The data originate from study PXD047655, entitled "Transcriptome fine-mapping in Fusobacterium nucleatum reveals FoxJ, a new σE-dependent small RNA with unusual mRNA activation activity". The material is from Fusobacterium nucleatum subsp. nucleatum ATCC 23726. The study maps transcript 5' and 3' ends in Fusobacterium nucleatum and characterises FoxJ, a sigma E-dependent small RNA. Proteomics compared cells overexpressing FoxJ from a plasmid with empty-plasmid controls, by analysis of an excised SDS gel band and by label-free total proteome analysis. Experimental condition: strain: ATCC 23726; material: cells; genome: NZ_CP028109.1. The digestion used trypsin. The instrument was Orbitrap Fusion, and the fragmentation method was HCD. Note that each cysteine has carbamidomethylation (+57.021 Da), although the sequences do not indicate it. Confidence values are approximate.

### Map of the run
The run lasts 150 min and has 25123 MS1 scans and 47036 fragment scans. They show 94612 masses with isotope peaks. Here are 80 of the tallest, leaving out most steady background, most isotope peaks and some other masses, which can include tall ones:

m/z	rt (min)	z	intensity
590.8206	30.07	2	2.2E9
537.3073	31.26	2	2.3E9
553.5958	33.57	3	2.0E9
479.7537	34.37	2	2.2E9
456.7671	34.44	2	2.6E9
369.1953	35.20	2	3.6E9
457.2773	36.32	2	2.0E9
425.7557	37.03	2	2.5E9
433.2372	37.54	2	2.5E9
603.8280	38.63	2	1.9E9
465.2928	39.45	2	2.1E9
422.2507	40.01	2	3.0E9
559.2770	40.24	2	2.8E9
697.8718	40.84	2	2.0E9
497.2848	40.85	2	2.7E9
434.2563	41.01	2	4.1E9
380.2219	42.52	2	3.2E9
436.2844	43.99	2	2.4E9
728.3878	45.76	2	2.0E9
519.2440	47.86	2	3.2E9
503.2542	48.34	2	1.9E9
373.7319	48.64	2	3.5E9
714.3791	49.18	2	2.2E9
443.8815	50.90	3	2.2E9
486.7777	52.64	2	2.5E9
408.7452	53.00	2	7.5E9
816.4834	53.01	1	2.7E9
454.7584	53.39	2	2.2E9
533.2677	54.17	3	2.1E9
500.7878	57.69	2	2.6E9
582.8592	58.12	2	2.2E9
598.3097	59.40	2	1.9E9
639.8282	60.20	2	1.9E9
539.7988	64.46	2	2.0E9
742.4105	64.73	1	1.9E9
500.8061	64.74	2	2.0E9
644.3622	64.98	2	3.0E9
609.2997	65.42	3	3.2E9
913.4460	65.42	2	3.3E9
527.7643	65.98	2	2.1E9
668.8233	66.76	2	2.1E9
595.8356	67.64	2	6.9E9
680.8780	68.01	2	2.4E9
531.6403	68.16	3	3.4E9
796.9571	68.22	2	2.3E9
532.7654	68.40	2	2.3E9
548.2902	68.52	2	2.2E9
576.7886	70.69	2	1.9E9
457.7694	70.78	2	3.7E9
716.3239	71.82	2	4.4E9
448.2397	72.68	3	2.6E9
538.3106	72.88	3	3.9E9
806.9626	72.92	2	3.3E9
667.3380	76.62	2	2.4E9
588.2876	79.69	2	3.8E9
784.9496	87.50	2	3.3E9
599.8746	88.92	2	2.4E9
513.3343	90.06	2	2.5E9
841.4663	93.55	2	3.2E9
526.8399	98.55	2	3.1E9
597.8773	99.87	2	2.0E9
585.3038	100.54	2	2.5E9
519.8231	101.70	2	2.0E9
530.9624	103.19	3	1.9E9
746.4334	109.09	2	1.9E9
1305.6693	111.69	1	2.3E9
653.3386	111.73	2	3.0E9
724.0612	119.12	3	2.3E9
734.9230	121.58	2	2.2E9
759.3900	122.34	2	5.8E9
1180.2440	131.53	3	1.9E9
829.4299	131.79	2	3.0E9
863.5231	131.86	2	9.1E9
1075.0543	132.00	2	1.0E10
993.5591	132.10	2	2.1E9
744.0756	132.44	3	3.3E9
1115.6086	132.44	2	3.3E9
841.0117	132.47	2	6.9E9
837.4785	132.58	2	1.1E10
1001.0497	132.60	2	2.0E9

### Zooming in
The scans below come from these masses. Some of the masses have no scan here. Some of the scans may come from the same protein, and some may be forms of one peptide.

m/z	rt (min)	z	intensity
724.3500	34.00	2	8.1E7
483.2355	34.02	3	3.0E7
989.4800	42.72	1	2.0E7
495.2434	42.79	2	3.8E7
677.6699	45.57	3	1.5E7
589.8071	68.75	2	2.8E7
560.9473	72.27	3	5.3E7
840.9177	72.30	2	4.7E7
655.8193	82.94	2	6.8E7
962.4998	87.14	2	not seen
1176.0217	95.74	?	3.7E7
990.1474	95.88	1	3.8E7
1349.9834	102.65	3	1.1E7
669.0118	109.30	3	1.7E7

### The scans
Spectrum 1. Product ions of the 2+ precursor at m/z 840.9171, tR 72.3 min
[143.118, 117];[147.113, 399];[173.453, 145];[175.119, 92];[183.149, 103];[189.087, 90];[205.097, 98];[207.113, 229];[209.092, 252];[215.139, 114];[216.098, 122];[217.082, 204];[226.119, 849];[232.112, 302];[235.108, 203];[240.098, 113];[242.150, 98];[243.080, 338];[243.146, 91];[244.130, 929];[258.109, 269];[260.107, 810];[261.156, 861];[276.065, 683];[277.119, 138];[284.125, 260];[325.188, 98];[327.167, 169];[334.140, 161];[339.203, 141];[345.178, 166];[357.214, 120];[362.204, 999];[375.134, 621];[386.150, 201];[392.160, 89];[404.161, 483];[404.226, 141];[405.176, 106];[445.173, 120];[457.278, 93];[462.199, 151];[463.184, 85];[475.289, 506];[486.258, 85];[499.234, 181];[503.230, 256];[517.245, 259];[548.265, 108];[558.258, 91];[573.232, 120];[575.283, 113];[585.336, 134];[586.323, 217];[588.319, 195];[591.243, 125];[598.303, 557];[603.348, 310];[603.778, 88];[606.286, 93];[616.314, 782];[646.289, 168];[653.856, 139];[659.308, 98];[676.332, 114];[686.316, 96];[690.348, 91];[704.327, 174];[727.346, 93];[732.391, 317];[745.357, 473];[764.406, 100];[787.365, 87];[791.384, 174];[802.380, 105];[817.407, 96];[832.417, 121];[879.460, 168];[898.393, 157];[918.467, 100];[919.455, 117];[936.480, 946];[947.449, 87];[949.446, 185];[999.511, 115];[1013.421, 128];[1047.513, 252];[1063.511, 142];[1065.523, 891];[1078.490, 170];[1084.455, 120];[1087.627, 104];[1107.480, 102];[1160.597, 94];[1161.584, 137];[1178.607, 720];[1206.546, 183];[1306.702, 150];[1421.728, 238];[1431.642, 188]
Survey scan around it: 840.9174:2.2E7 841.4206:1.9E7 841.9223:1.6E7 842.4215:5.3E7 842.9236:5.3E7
Interpretation: VCDKLEGFEQLTNK
ID confidence: 0.99
Source protein: ParB/Sulfiredoxin domain-containing protein (HMPREF0397_1791, D5RF06)
Fragment ions: 147.113 = y1; 261.156 = y2; 362.204 = y3; 475.289 = y4; 603.348 = y5; 732.391 = y6; 879.460 = y7; 936.480 = y8; 1065.523 = y9; 1178.607 = y10; 1306.702 = y11; 653.856 = y11(2+); 1421.728 = y12; 791.384 = y13(2+); 260.107 = b2; 375.134 = b3; 503.230 = b4; 616.314 = b5; 745.357 = b6; 802.380 = b7; 949.446 = b8; 1078.490 = b9; 1206.546 = b10; 603.778 = b10(2+); 243.146 = y2-H2O; 244.130 = y2-NH3; 345.178 = y3-NH3; 457.278 = y4-H2O; 585.336 = y5-H2O; 586.323 = y5-NH3; 918.467 = y8-H2O; 919.455 = y8-NH3; 1047.513 = y9-H2O; 1160.597 = y10-H2O; 1161.584 = y10-NH3; 598.303 = b5-H2O; 727.346 = b6-H2O; 232.112 = a2; 588.319 = a5; 205.097 = internal-GF; 215.139 = internal-LT; 216.098 = internal-TN; 240.098 = internal-EQ-H2O; 242.150 = internal-QL; 258.109 = internal-EQ; 276.065 = internal-CD; 277.119 = internal-FE; 334.140 = internal-EGF; 357.214 = internal-DKL; 404.161 = internal-CDK; 405.176 = internal-FEQ; 462.199 = internal-GFEQ; 463.184 = internal-EGFE; 486.258 = internal-DKLE; 517.245 = internal-CDKL

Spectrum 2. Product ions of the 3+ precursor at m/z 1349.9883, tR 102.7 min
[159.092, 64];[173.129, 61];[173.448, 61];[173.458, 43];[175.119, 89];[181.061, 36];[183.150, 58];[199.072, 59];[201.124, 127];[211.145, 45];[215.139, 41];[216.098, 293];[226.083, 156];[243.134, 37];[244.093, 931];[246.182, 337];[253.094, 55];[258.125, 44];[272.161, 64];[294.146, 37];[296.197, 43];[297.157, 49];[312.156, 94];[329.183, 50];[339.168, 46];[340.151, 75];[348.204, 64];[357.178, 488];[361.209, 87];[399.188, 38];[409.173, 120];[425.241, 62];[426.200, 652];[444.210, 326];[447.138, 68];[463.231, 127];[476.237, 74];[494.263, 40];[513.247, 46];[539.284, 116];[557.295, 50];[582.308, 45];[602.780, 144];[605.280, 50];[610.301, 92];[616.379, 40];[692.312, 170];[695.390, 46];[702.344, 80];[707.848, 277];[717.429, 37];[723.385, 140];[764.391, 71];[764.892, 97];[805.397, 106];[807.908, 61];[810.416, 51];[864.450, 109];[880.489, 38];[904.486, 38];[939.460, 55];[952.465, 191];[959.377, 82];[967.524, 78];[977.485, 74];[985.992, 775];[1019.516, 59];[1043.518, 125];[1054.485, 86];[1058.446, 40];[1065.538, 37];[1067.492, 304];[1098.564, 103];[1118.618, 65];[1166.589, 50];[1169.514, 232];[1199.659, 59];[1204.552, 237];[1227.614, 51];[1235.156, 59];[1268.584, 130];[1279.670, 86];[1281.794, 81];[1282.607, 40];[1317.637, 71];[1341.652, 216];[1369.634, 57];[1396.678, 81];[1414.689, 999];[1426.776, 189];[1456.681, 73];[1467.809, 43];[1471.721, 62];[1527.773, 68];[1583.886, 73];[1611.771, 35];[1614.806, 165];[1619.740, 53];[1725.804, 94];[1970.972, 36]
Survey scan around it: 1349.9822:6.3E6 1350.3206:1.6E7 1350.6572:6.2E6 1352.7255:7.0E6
Interpretation: unidentified

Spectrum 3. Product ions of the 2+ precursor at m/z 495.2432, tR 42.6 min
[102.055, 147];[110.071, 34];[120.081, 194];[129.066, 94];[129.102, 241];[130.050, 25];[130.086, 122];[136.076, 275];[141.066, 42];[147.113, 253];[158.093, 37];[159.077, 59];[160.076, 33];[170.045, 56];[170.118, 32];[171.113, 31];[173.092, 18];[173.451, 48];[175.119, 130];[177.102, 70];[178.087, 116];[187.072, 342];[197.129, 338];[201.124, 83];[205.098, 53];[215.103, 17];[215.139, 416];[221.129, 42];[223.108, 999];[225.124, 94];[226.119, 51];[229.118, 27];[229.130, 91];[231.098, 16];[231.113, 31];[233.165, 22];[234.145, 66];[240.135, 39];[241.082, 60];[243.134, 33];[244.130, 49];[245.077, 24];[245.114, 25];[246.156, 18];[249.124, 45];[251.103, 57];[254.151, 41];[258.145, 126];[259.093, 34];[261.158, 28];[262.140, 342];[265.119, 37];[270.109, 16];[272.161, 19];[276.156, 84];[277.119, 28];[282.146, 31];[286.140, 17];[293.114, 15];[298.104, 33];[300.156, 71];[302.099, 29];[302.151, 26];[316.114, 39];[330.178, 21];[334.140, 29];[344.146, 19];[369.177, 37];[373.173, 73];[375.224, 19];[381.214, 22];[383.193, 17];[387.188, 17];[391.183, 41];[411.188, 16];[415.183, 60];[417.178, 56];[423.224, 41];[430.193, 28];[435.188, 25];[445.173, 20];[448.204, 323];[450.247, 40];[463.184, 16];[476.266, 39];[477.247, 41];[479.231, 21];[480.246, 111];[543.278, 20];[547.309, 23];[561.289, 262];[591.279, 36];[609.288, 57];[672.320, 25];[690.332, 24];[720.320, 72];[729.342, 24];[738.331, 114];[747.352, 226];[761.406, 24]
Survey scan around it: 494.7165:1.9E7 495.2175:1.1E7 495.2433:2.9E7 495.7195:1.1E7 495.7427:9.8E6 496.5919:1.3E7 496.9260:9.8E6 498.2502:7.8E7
Interpretation: EIGELGEDK
ID confidence: 0.99
Source protein: ParB/Sulfiredoxin domain-containing protein (HMPREF0397_1791, D5RF06)
Fragment ions: 147.113 = y1; 262.140 = y2; 391.183 = y3; 448.204 = y4; 561.289 = y5; 690.332 = y6; 747.352 = y7; 243.134 = b2; 300.156 = b3; 129.102 = y1-H2O; 130.086 = y1-NH3; 244.130 = y2-H2O; 245.114 = y2-NH3; 373.173 = y3-H2O; 430.193 = y4-H2O; 543.278 = y5-H2O; 672.320 = y6-H2O; 729.342 = y7-H2O; 225.124 = b2-H2O; 282.146 = b3-H2O; 411.188 = b4-H2O; 102.055 = a1; 215.139 = a2; 272.161 = a3; 302.099 = internal-GED; 415.183 = internal-LGED
Likely interfering peptide: SYEEGFEK, charge 2, m/z 494.72; its peaks: 251.103 = b2; 276.156 = y2; 423.224 = y3; 480.246 = y4; 609.288 = y5; 738.331 = y6

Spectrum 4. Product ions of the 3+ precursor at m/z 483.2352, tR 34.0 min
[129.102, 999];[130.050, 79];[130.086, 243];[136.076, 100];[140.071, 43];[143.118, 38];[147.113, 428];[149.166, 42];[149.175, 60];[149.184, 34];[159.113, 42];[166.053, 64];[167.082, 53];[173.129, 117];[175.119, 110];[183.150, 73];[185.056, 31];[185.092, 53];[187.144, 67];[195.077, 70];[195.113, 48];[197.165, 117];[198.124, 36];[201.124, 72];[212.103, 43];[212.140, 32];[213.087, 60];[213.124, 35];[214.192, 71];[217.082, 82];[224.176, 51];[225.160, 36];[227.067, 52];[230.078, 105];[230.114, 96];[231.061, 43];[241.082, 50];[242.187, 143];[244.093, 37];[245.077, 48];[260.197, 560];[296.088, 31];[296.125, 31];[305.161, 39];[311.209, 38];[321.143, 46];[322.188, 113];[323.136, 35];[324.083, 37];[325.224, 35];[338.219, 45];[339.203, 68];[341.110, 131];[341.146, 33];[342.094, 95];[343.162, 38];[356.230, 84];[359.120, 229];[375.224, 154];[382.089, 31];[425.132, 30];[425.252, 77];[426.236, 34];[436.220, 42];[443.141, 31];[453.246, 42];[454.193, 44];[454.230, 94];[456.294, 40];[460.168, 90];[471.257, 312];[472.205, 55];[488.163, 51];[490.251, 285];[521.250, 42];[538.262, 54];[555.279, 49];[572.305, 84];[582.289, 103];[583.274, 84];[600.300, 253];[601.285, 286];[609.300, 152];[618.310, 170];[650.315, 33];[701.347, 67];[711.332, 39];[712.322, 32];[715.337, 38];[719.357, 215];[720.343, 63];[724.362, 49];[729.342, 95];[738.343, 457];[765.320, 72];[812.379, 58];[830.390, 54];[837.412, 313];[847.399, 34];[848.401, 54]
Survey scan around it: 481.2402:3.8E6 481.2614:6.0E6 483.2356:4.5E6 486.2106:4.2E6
Interpretation: KINDEETQDDLK
ID confidence: 0.99
Source protein: ParB/Sulfiredoxin domain-containing protein (HMPREF0397_1791, D5RF06)
Fragment ions: 147.113 = y1; 260.197 = y2; 375.224 = y3; 490.251 = y4; 618.310 = y5; 719.357 = y6; 848.401 = y7; 242.187 = b2; 356.230 = b3; 471.257 = b4; 600.300 = b5; 729.342 = b6; 830.390 = b7; 129.102 = y1-H2O; 130.086 = y1-NH3; 601.285 = y5-NH3; 701.347 = y6-H2O; 224.176 = b2-H2O; 225.160 = b2-NH3; 338.219 = b3-H2O; 339.203 = b3-NH3; 453.246 = b4-H2O; 454.230 = b4-NH3; 582.289 = b5-H2O; 583.274 = b5-NH3; 711.332 = b6-H2O; 712.322 = b6-NH3; 812.379 = b7-H2O; 214.192 = a2; 572.305 = a5; 212.103 = internal-TQ-H2O; 217.082 = internal-DE-CO; 227.067 = internal-DE-H2O; 230.078 = internal-ND; 230.114 = internal-TQ; 231.061 = internal-DD; 244.093 = internal-QD; 245.077 = internal-DE; 341.110 = internal-NDE-H2O; 343.162 = internal-IND; 359.120 = internal-NDE; 460.168 = internal-TQDD; 472.205 = internal-INDE; 488.163 = internal-NDEE

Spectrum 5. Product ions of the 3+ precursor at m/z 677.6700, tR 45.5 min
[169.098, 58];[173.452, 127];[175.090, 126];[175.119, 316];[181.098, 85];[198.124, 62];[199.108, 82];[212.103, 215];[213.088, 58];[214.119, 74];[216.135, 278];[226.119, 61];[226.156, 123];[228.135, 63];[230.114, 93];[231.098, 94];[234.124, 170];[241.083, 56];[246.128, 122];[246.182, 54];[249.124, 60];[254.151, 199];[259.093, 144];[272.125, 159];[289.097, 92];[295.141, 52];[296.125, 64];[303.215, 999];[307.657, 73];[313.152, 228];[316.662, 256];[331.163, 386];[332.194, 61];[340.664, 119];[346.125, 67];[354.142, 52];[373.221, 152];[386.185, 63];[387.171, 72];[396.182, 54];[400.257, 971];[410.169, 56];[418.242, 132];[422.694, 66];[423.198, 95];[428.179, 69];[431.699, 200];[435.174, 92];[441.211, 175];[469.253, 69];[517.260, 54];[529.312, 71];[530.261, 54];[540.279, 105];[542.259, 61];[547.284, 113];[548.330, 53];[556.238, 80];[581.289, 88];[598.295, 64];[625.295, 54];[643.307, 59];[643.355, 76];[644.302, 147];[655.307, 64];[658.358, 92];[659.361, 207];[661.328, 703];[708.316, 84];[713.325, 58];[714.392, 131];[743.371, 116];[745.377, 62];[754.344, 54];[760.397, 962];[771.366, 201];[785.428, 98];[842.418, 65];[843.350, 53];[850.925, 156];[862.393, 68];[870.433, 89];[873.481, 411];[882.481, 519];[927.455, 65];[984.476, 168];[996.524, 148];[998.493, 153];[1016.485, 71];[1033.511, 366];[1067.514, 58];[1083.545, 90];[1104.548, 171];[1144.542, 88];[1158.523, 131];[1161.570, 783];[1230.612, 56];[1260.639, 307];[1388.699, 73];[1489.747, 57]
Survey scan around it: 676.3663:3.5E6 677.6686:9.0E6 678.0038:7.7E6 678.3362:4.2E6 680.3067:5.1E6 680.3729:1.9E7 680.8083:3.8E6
Interpretation: SKDPNTQVGACIVNEDKR
ID confidence: 0.99
Source protein: Cytidine and deoxycytidylate deaminase zinc-binding region (dctD, D5REX4)
Fragment ions: 175.119 = y1; 303.215 = y2; 418.242 = y3; 547.284 = y4; 661.328 = y5; 760.397 = y6; 873.481 = y7; 1033.511 = y8; 517.260 = y8(2+); 1104.548 = y9; 1161.570 = y10; 581.289 = y10(2+); 1260.639 = y11; 1388.699 = y12; 1489.747 = y13; 745.377 = y13(2+); 850.925 = y15(2+); 216.135 = b2; 331.163 = b3; 542.259 = b5; 643.307 = b6; 771.366 = b7; 386.185 = b7(2+); 870.433 = b8; 927.455 = b9; 998.493 = b10; 1158.523 = b11; 530.261 = y4-NH3; 644.302 = y5-NH3; 743.371 = y6-NH3; 1016.485 = y8-NH3; 1144.542 = y10-NH3; 842.418 = y15-NH3(2+); 198.124 = b2-H2O; 199.108 = b2-NH3; 313.152 = b3-H2O; 625.295 = b6-H2O; 754.344 = b7-NH3; 212.103 = internal-PN; 213.088 = internal-DP; 214.119 = internal-VN; 228.135 = internal-QV; 230.114 = internal-TQ; 289.097 = internal-GAC; 428.179 = internal-DPNT; 441.211 = internal-PNTQ; 540.279 = internal-PNTQV

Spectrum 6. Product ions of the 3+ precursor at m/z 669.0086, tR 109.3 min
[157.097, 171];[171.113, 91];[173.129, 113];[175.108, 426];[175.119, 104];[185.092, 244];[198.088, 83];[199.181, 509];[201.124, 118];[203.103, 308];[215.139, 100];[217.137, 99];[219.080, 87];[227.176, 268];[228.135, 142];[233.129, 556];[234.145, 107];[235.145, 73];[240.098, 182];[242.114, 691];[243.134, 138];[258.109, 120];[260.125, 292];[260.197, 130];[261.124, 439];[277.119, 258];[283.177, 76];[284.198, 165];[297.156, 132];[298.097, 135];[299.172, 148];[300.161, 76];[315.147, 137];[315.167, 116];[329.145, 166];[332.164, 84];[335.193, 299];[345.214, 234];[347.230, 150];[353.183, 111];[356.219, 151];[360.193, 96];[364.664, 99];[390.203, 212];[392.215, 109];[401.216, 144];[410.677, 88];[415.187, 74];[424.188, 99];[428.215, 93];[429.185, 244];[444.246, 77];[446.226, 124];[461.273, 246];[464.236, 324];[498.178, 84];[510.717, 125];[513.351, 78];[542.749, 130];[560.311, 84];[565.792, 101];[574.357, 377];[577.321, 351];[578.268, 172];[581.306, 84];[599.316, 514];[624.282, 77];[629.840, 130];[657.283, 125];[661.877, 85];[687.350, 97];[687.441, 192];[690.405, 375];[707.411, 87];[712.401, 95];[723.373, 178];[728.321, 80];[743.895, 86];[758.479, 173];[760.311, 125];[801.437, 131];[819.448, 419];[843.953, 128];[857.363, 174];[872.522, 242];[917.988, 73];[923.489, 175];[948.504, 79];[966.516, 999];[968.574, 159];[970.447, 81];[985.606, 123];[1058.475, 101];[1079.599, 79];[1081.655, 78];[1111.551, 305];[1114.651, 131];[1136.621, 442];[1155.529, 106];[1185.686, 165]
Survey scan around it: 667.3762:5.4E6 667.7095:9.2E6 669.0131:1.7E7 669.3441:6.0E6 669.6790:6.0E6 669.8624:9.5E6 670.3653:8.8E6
Interpretation: YPYVCHAELNAILNSIK
ID confidence: 0.90
Source protein: Cytidine and deoxycytidylate deaminase zinc-binding region (dctD, D5REX4)
Fragment ions: 260.197 = y2; 347.230 = y3; 461.273 = y4; 574.357 = y5; 687.441 = y6; 758.479 = y7; 872.522 = y8; 985.606 = y9; 1114.651 = y10; 1185.686 = y11; 661.877 = y12(2+); 261.124 = b2; 424.188 = b3; 410.677 = b6(2+); 510.717 = b8(2+); 624.282 = b10(2+); 444.246 = y4-NH3; 968.574 = y9-NH3; 233.129 = a2
Likely interfering peptide: TTGIFELLETSK, charge 2, m/z 669.86; its peaks: 203.103 = b2; 234.145 = y2; 260.125 = b3; 335.193 = y3; 464.236 = y4; 577.321 = y5; 690.405 = y6; 819.448 = y7; 966.516 = y8; 1079.599 = y9; 1136.621 = y10

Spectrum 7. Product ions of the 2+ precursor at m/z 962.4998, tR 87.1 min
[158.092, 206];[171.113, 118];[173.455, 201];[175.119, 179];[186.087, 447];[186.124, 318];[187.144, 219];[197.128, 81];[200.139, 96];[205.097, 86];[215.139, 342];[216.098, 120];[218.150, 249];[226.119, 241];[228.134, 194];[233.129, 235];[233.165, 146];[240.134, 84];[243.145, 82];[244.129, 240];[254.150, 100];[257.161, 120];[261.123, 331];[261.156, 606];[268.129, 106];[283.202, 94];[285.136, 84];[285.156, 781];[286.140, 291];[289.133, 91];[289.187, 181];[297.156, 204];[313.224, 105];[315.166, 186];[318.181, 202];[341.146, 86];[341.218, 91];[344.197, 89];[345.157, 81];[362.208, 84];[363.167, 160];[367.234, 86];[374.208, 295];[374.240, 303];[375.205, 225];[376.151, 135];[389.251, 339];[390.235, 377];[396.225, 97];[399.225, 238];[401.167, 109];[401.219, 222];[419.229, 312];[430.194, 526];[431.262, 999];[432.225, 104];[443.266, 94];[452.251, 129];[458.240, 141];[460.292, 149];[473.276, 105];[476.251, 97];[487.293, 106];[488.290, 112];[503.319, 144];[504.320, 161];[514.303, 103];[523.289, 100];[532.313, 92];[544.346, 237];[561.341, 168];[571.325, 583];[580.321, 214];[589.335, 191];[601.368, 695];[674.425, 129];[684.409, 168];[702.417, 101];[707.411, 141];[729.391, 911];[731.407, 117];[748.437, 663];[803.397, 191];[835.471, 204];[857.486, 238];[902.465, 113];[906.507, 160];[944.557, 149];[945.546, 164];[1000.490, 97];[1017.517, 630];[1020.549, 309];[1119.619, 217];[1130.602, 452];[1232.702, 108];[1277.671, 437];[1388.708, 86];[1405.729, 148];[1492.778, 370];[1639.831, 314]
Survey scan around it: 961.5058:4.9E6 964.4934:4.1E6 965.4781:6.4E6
Interpretation: NAVFSQFICKPAGDLTR
ID confidence: 0.90
Source protein: ParB/Sulfiredoxin domain-containing protein (HMPREF0397_1791, D5RF06)
Fragment ions: 175.119 = y1; 389.251 = y3; 729.391 = y7; 857.486 = y8; 1017.517 = y9; 1130.602 = y10; 1277.671 = y11; 1405.729 = y12; 1639.831 = y14; 186.087 = b2; 285.156 = b3; 432.225 = b4; 1000.490 = y9-NH3; 1388.708 = y12-NH3; 268.129 = b3-NH3; 158.092 = a2; 257.161 = a3; 226.119 = internal-PAG; 286.140 = internal-GDL; 318.181 = internal-AVF; 341.146 = internal-PAGD; 345.157 = internal-FSQ-H2O; 363.167 = internal-FSQ; 476.251 = internal-SQFI

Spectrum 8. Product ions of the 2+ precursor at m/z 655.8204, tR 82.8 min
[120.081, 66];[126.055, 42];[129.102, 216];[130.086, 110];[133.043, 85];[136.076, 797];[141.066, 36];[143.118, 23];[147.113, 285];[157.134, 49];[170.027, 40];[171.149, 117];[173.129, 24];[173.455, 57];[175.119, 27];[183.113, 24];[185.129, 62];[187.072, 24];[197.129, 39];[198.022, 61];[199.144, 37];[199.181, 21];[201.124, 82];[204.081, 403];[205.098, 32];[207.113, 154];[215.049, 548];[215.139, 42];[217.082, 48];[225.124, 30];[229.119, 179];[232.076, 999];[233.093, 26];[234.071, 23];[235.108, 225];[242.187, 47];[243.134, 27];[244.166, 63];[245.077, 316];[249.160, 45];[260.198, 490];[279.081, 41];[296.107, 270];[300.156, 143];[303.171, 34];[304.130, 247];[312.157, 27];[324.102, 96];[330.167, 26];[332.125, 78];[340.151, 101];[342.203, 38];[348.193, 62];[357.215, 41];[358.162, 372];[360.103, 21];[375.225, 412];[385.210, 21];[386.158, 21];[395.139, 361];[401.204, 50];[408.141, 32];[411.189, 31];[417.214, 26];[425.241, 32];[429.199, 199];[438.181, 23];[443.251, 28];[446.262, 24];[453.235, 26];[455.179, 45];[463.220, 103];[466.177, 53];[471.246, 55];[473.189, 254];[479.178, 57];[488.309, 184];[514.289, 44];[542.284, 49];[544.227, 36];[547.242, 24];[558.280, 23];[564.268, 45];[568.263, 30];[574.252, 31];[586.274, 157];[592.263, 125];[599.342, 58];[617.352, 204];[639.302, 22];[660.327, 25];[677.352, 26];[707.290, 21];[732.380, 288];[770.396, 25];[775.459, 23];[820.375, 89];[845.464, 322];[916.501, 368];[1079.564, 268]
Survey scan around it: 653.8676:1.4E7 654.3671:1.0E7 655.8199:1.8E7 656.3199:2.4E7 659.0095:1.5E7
Interpretation: ACYALDEIDLK
ID confidence: 0.99
Source protein: ParB/Sulfiredoxin domain-containing protein (HMPREF0397_1791, D5RF06)
Fragment ions: 147.113 = y1; 260.198 = y2; 375.225 = y3; 488.309 = y4; 617.352 = y5; 732.380 = y6; 845.464 = y7; 916.501 = y8; 1079.564 = y9; 232.076 = b2; 395.139 = b3; 466.177 = b4; 129.102 = y1-H2O; 130.086 = y1-NH3; 242.187 = y2-H2O; 357.215 = y3-H2O; 599.342 = y5-H2O; 204.081 = a2; 438.181 = a4; 157.134 = internal-AL-CO; 185.129 = internal-AL; 201.124 = internal-LD-CO; 207.113 = internal-YA-CO; 215.139 = internal-EI-CO; 217.082 = internal-DE-CO; 225.124 = internal-EI-H2O; 229.119 = internal-LD; 235.108 = internal-YA; 243.134 = internal-EI; 245.077 = internal-DE; 296.107 = internal-CY-CO; 300.156 = internal-ALD; 324.102 = internal-CY; 340.151 = internal-LDE-H2O; 342.203 = internal-IDL; 348.193 = internal-YAL; 358.162 = internal-LDE; 429.199 = internal-ALDE; 463.220 = internal-YALD; 471.246 = internal-LDEI; 473.189 = internal-DEID; 133.043 = imm(C(cam)); 136.076 = imm(Y)

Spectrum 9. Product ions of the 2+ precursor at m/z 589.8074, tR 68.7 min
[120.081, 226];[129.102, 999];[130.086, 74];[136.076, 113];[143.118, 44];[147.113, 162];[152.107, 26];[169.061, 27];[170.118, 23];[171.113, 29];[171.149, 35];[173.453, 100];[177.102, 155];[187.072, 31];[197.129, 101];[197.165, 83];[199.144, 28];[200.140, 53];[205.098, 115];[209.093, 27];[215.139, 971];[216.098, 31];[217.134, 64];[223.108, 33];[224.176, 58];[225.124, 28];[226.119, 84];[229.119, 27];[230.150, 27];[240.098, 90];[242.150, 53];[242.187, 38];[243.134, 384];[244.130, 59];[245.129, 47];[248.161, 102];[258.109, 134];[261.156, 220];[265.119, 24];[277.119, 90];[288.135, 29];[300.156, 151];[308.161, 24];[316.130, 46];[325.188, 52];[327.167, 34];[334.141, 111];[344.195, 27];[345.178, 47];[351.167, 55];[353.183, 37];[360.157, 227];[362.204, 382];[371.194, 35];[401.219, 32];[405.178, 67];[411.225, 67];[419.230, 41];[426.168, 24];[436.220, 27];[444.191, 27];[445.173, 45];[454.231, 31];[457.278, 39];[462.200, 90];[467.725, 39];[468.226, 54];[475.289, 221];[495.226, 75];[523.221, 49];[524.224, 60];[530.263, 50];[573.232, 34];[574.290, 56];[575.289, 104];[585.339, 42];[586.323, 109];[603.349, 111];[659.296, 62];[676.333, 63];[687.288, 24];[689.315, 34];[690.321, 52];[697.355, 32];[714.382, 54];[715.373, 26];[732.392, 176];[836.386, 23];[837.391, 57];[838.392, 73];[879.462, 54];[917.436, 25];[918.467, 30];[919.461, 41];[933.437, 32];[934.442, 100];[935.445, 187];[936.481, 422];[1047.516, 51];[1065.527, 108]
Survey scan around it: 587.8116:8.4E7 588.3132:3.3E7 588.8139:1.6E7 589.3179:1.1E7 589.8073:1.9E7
Compared with scan 1, the neutral mass is about 502.22 Da lighter. Shared peaks include scan 1's y2, y3, y4, y5, y6, y7, y8 and y9. Shifted by that mass: that scan's b6 to 243.134 (b2 here), b7 to 300.156 (b3 here).
Interpretation: LEGFEQLTNK
ID confidence: 0.99
Source protein: ParB/Sulfiredoxin domain-containing protein (HMPREF0397_1791, D5RF06)
Fragment ions: 147.113 = y1; 261.156 = y2; 362.204 = y3; 475.289 = y4; 603.349 = y5; 732.392 = y6; 879.462 = y7; 936.481 = y8; 1065.527 = y9; 243.134 = b2; 300.156 = b3; 918.467 = b8; 129.102 = y1-H2O; 130.086 = y1-NH3; 244.130 = y2-NH3; 344.195 = y3-H2O; 345.178 = y3-NH3; 457.278 = y4-H2O; 585.339 = y5-H2O; 586.323 = y5-NH3; 714.382 = y6-H2O; 919.461 = y8-NH3; 1047.516 = y9-H2O; 225.124 = b2-H2O; 215.139 = a2; 169.061 = internal-EG-H2O; 177.102 = internal-GF-CO; 187.072 = internal-EG; 205.098 = internal-GF; 216.098 = internal-TN; 240.098 = internal-EQ-H2O; 242.150 = internal-QL; 258.109 = internal-EQ; 277.119 = internal-FE; 316.130 = internal-EGF-H2O; 334.141 = internal-EGF; 353.183 = internal-EQL-H2O; 371.194 = internal-EQL; 405.178 = internal-FEQ; 462.200 = internal-GFEQ; 120.081 = imm(F)

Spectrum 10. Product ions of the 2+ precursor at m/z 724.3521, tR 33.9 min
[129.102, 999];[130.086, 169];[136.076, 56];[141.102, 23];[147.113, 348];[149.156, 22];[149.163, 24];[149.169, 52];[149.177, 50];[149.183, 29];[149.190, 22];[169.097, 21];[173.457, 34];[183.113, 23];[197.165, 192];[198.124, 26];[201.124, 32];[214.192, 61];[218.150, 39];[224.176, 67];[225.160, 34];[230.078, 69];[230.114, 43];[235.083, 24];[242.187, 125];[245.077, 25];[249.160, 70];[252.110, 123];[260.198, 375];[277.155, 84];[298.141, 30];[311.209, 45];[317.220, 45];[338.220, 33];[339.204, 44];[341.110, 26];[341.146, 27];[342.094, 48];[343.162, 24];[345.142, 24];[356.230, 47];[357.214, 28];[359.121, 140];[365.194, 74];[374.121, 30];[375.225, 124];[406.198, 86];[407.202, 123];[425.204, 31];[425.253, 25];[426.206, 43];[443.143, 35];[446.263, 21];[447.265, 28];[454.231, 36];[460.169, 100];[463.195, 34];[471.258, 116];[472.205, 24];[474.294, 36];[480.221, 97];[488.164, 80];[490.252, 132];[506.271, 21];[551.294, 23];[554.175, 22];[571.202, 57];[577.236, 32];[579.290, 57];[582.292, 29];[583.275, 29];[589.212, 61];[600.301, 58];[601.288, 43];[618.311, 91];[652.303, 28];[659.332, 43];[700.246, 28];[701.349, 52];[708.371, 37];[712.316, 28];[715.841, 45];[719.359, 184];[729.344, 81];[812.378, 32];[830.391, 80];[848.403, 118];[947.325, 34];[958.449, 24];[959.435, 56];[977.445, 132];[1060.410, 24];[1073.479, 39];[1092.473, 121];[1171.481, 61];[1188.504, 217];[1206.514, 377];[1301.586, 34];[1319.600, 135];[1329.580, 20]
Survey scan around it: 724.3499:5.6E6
The same neutral mass as scan 4, at another charge and at about the same time. The peaks in common include that scan's b7, y1, y2, y3, y4, y5, y6 and y7.
Interpretation: KINDEETQDDLK
ID confidence: 0.99
Source protein: ParB/Sulfiredoxin domain-containing protein (HMPREF0397_1791, D5RF06)
Fragment ions: 147.113 = y1; 260.198 = y2; 375.225 = y3; 490.252 = y4; 618.311 = y5; 719.359 = y6; 848.403 = y7; 977.445 = y8; 1092.473 = y9; 1206.514 = y10; 1319.600 = y11; 242.187 = b2; 356.230 = b3; 471.258 = b4; 600.301 = b5; 729.344 = b6; 830.391 = b7; 958.449 = b8; 1073.479 = b9; 1188.504 = b10; 1301.586 = b11; 129.102 = y1-H2O; 130.086 = y1-NH3; 357.214 = y3-H2O; 601.288 = y5-NH3; 701.349 = y6-H2O; 959.435 = y8-H2O; 480.221 = y8-H2O(2+); 224.176 = b2-H2O; 225.160 = b2-NH3; 338.220 = b3-H2O; 339.204 = b3-NH3; 454.231 = b4-NH3; 582.292 = b5-H2O; 583.275 = b5-NH3; 712.316 = b6-NH3; 812.378 = b7-H2O; 1171.481 = b10-NH3; 214.192 = a2; 715.841 = p-NH3(2+); 230.078 = internal-ND; 230.114 = internal-TQ; 245.077 = internal-DE; 341.110 = internal-NDE-H2O; 343.162 = internal-IND; 345.142 = internal-TQD; 359.121 = internal-NDE; 374.121 = internal-DEE; 460.169 = internal-TQDD; 472.205 = internal-INDE; 488.164 = internal-NDEE

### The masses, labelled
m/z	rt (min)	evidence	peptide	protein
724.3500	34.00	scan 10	KINDEETQDDLK	ParB/Sulfiredoxin domain-containing protein (D5RF06)
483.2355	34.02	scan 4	KINDEETQDDLK	ParB/Sulfiredoxin domain-containing protein (D5RF06)
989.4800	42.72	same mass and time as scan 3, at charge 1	EIGELGEDK	ParB/Sulfiredoxin domain-containing protein (D5RF06)
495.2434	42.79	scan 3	EIGELGEDK	ParB/Sulfiredoxin domain-containing protein (D5RF06)
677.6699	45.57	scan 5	SKDPNTQVGACIVNEDKR	dctD
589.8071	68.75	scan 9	LEGFEQLTNK	ParB/Sulfiredoxin domain-containing protein (D5RF06)
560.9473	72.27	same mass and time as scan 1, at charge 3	VCDKLEGFEQLTNK	ParB/Sulfiredoxin domain-containing protein (D5RF06)
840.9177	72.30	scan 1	VCDKLEGFEQLTNK	ParB/Sulfiredoxin domain-containing protein (D5RF06)
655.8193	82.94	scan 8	ACYALDEIDLK	ParB/Sulfiredoxin domain-containing protein (D5RF06)
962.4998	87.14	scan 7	NAVFSQFICKPAGDLTR	ParB/Sulfiredoxin domain-containing protein (D5RF06)
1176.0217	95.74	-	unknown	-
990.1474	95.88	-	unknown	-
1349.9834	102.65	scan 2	unknown	-
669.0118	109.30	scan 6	YPYVCHAELNAILNSIK	dctD

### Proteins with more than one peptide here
- Scans 1, 3, 4, 7, 8, 9 and 10: 6 peptides of ParB/Sulfiredoxin domain-containing protein (HMPREF0397_1791, D5RF06). These scans cover residues 249-277, 306-328 and 361-371 of its 405 residues.
- Scans 5 and 6: 2 peptides of Cytidine and deoxycytidylate deaminase zinc-binding region (dctD, D5REX4). These scans cover residues 36-53 and 84-100 of its 174 residues.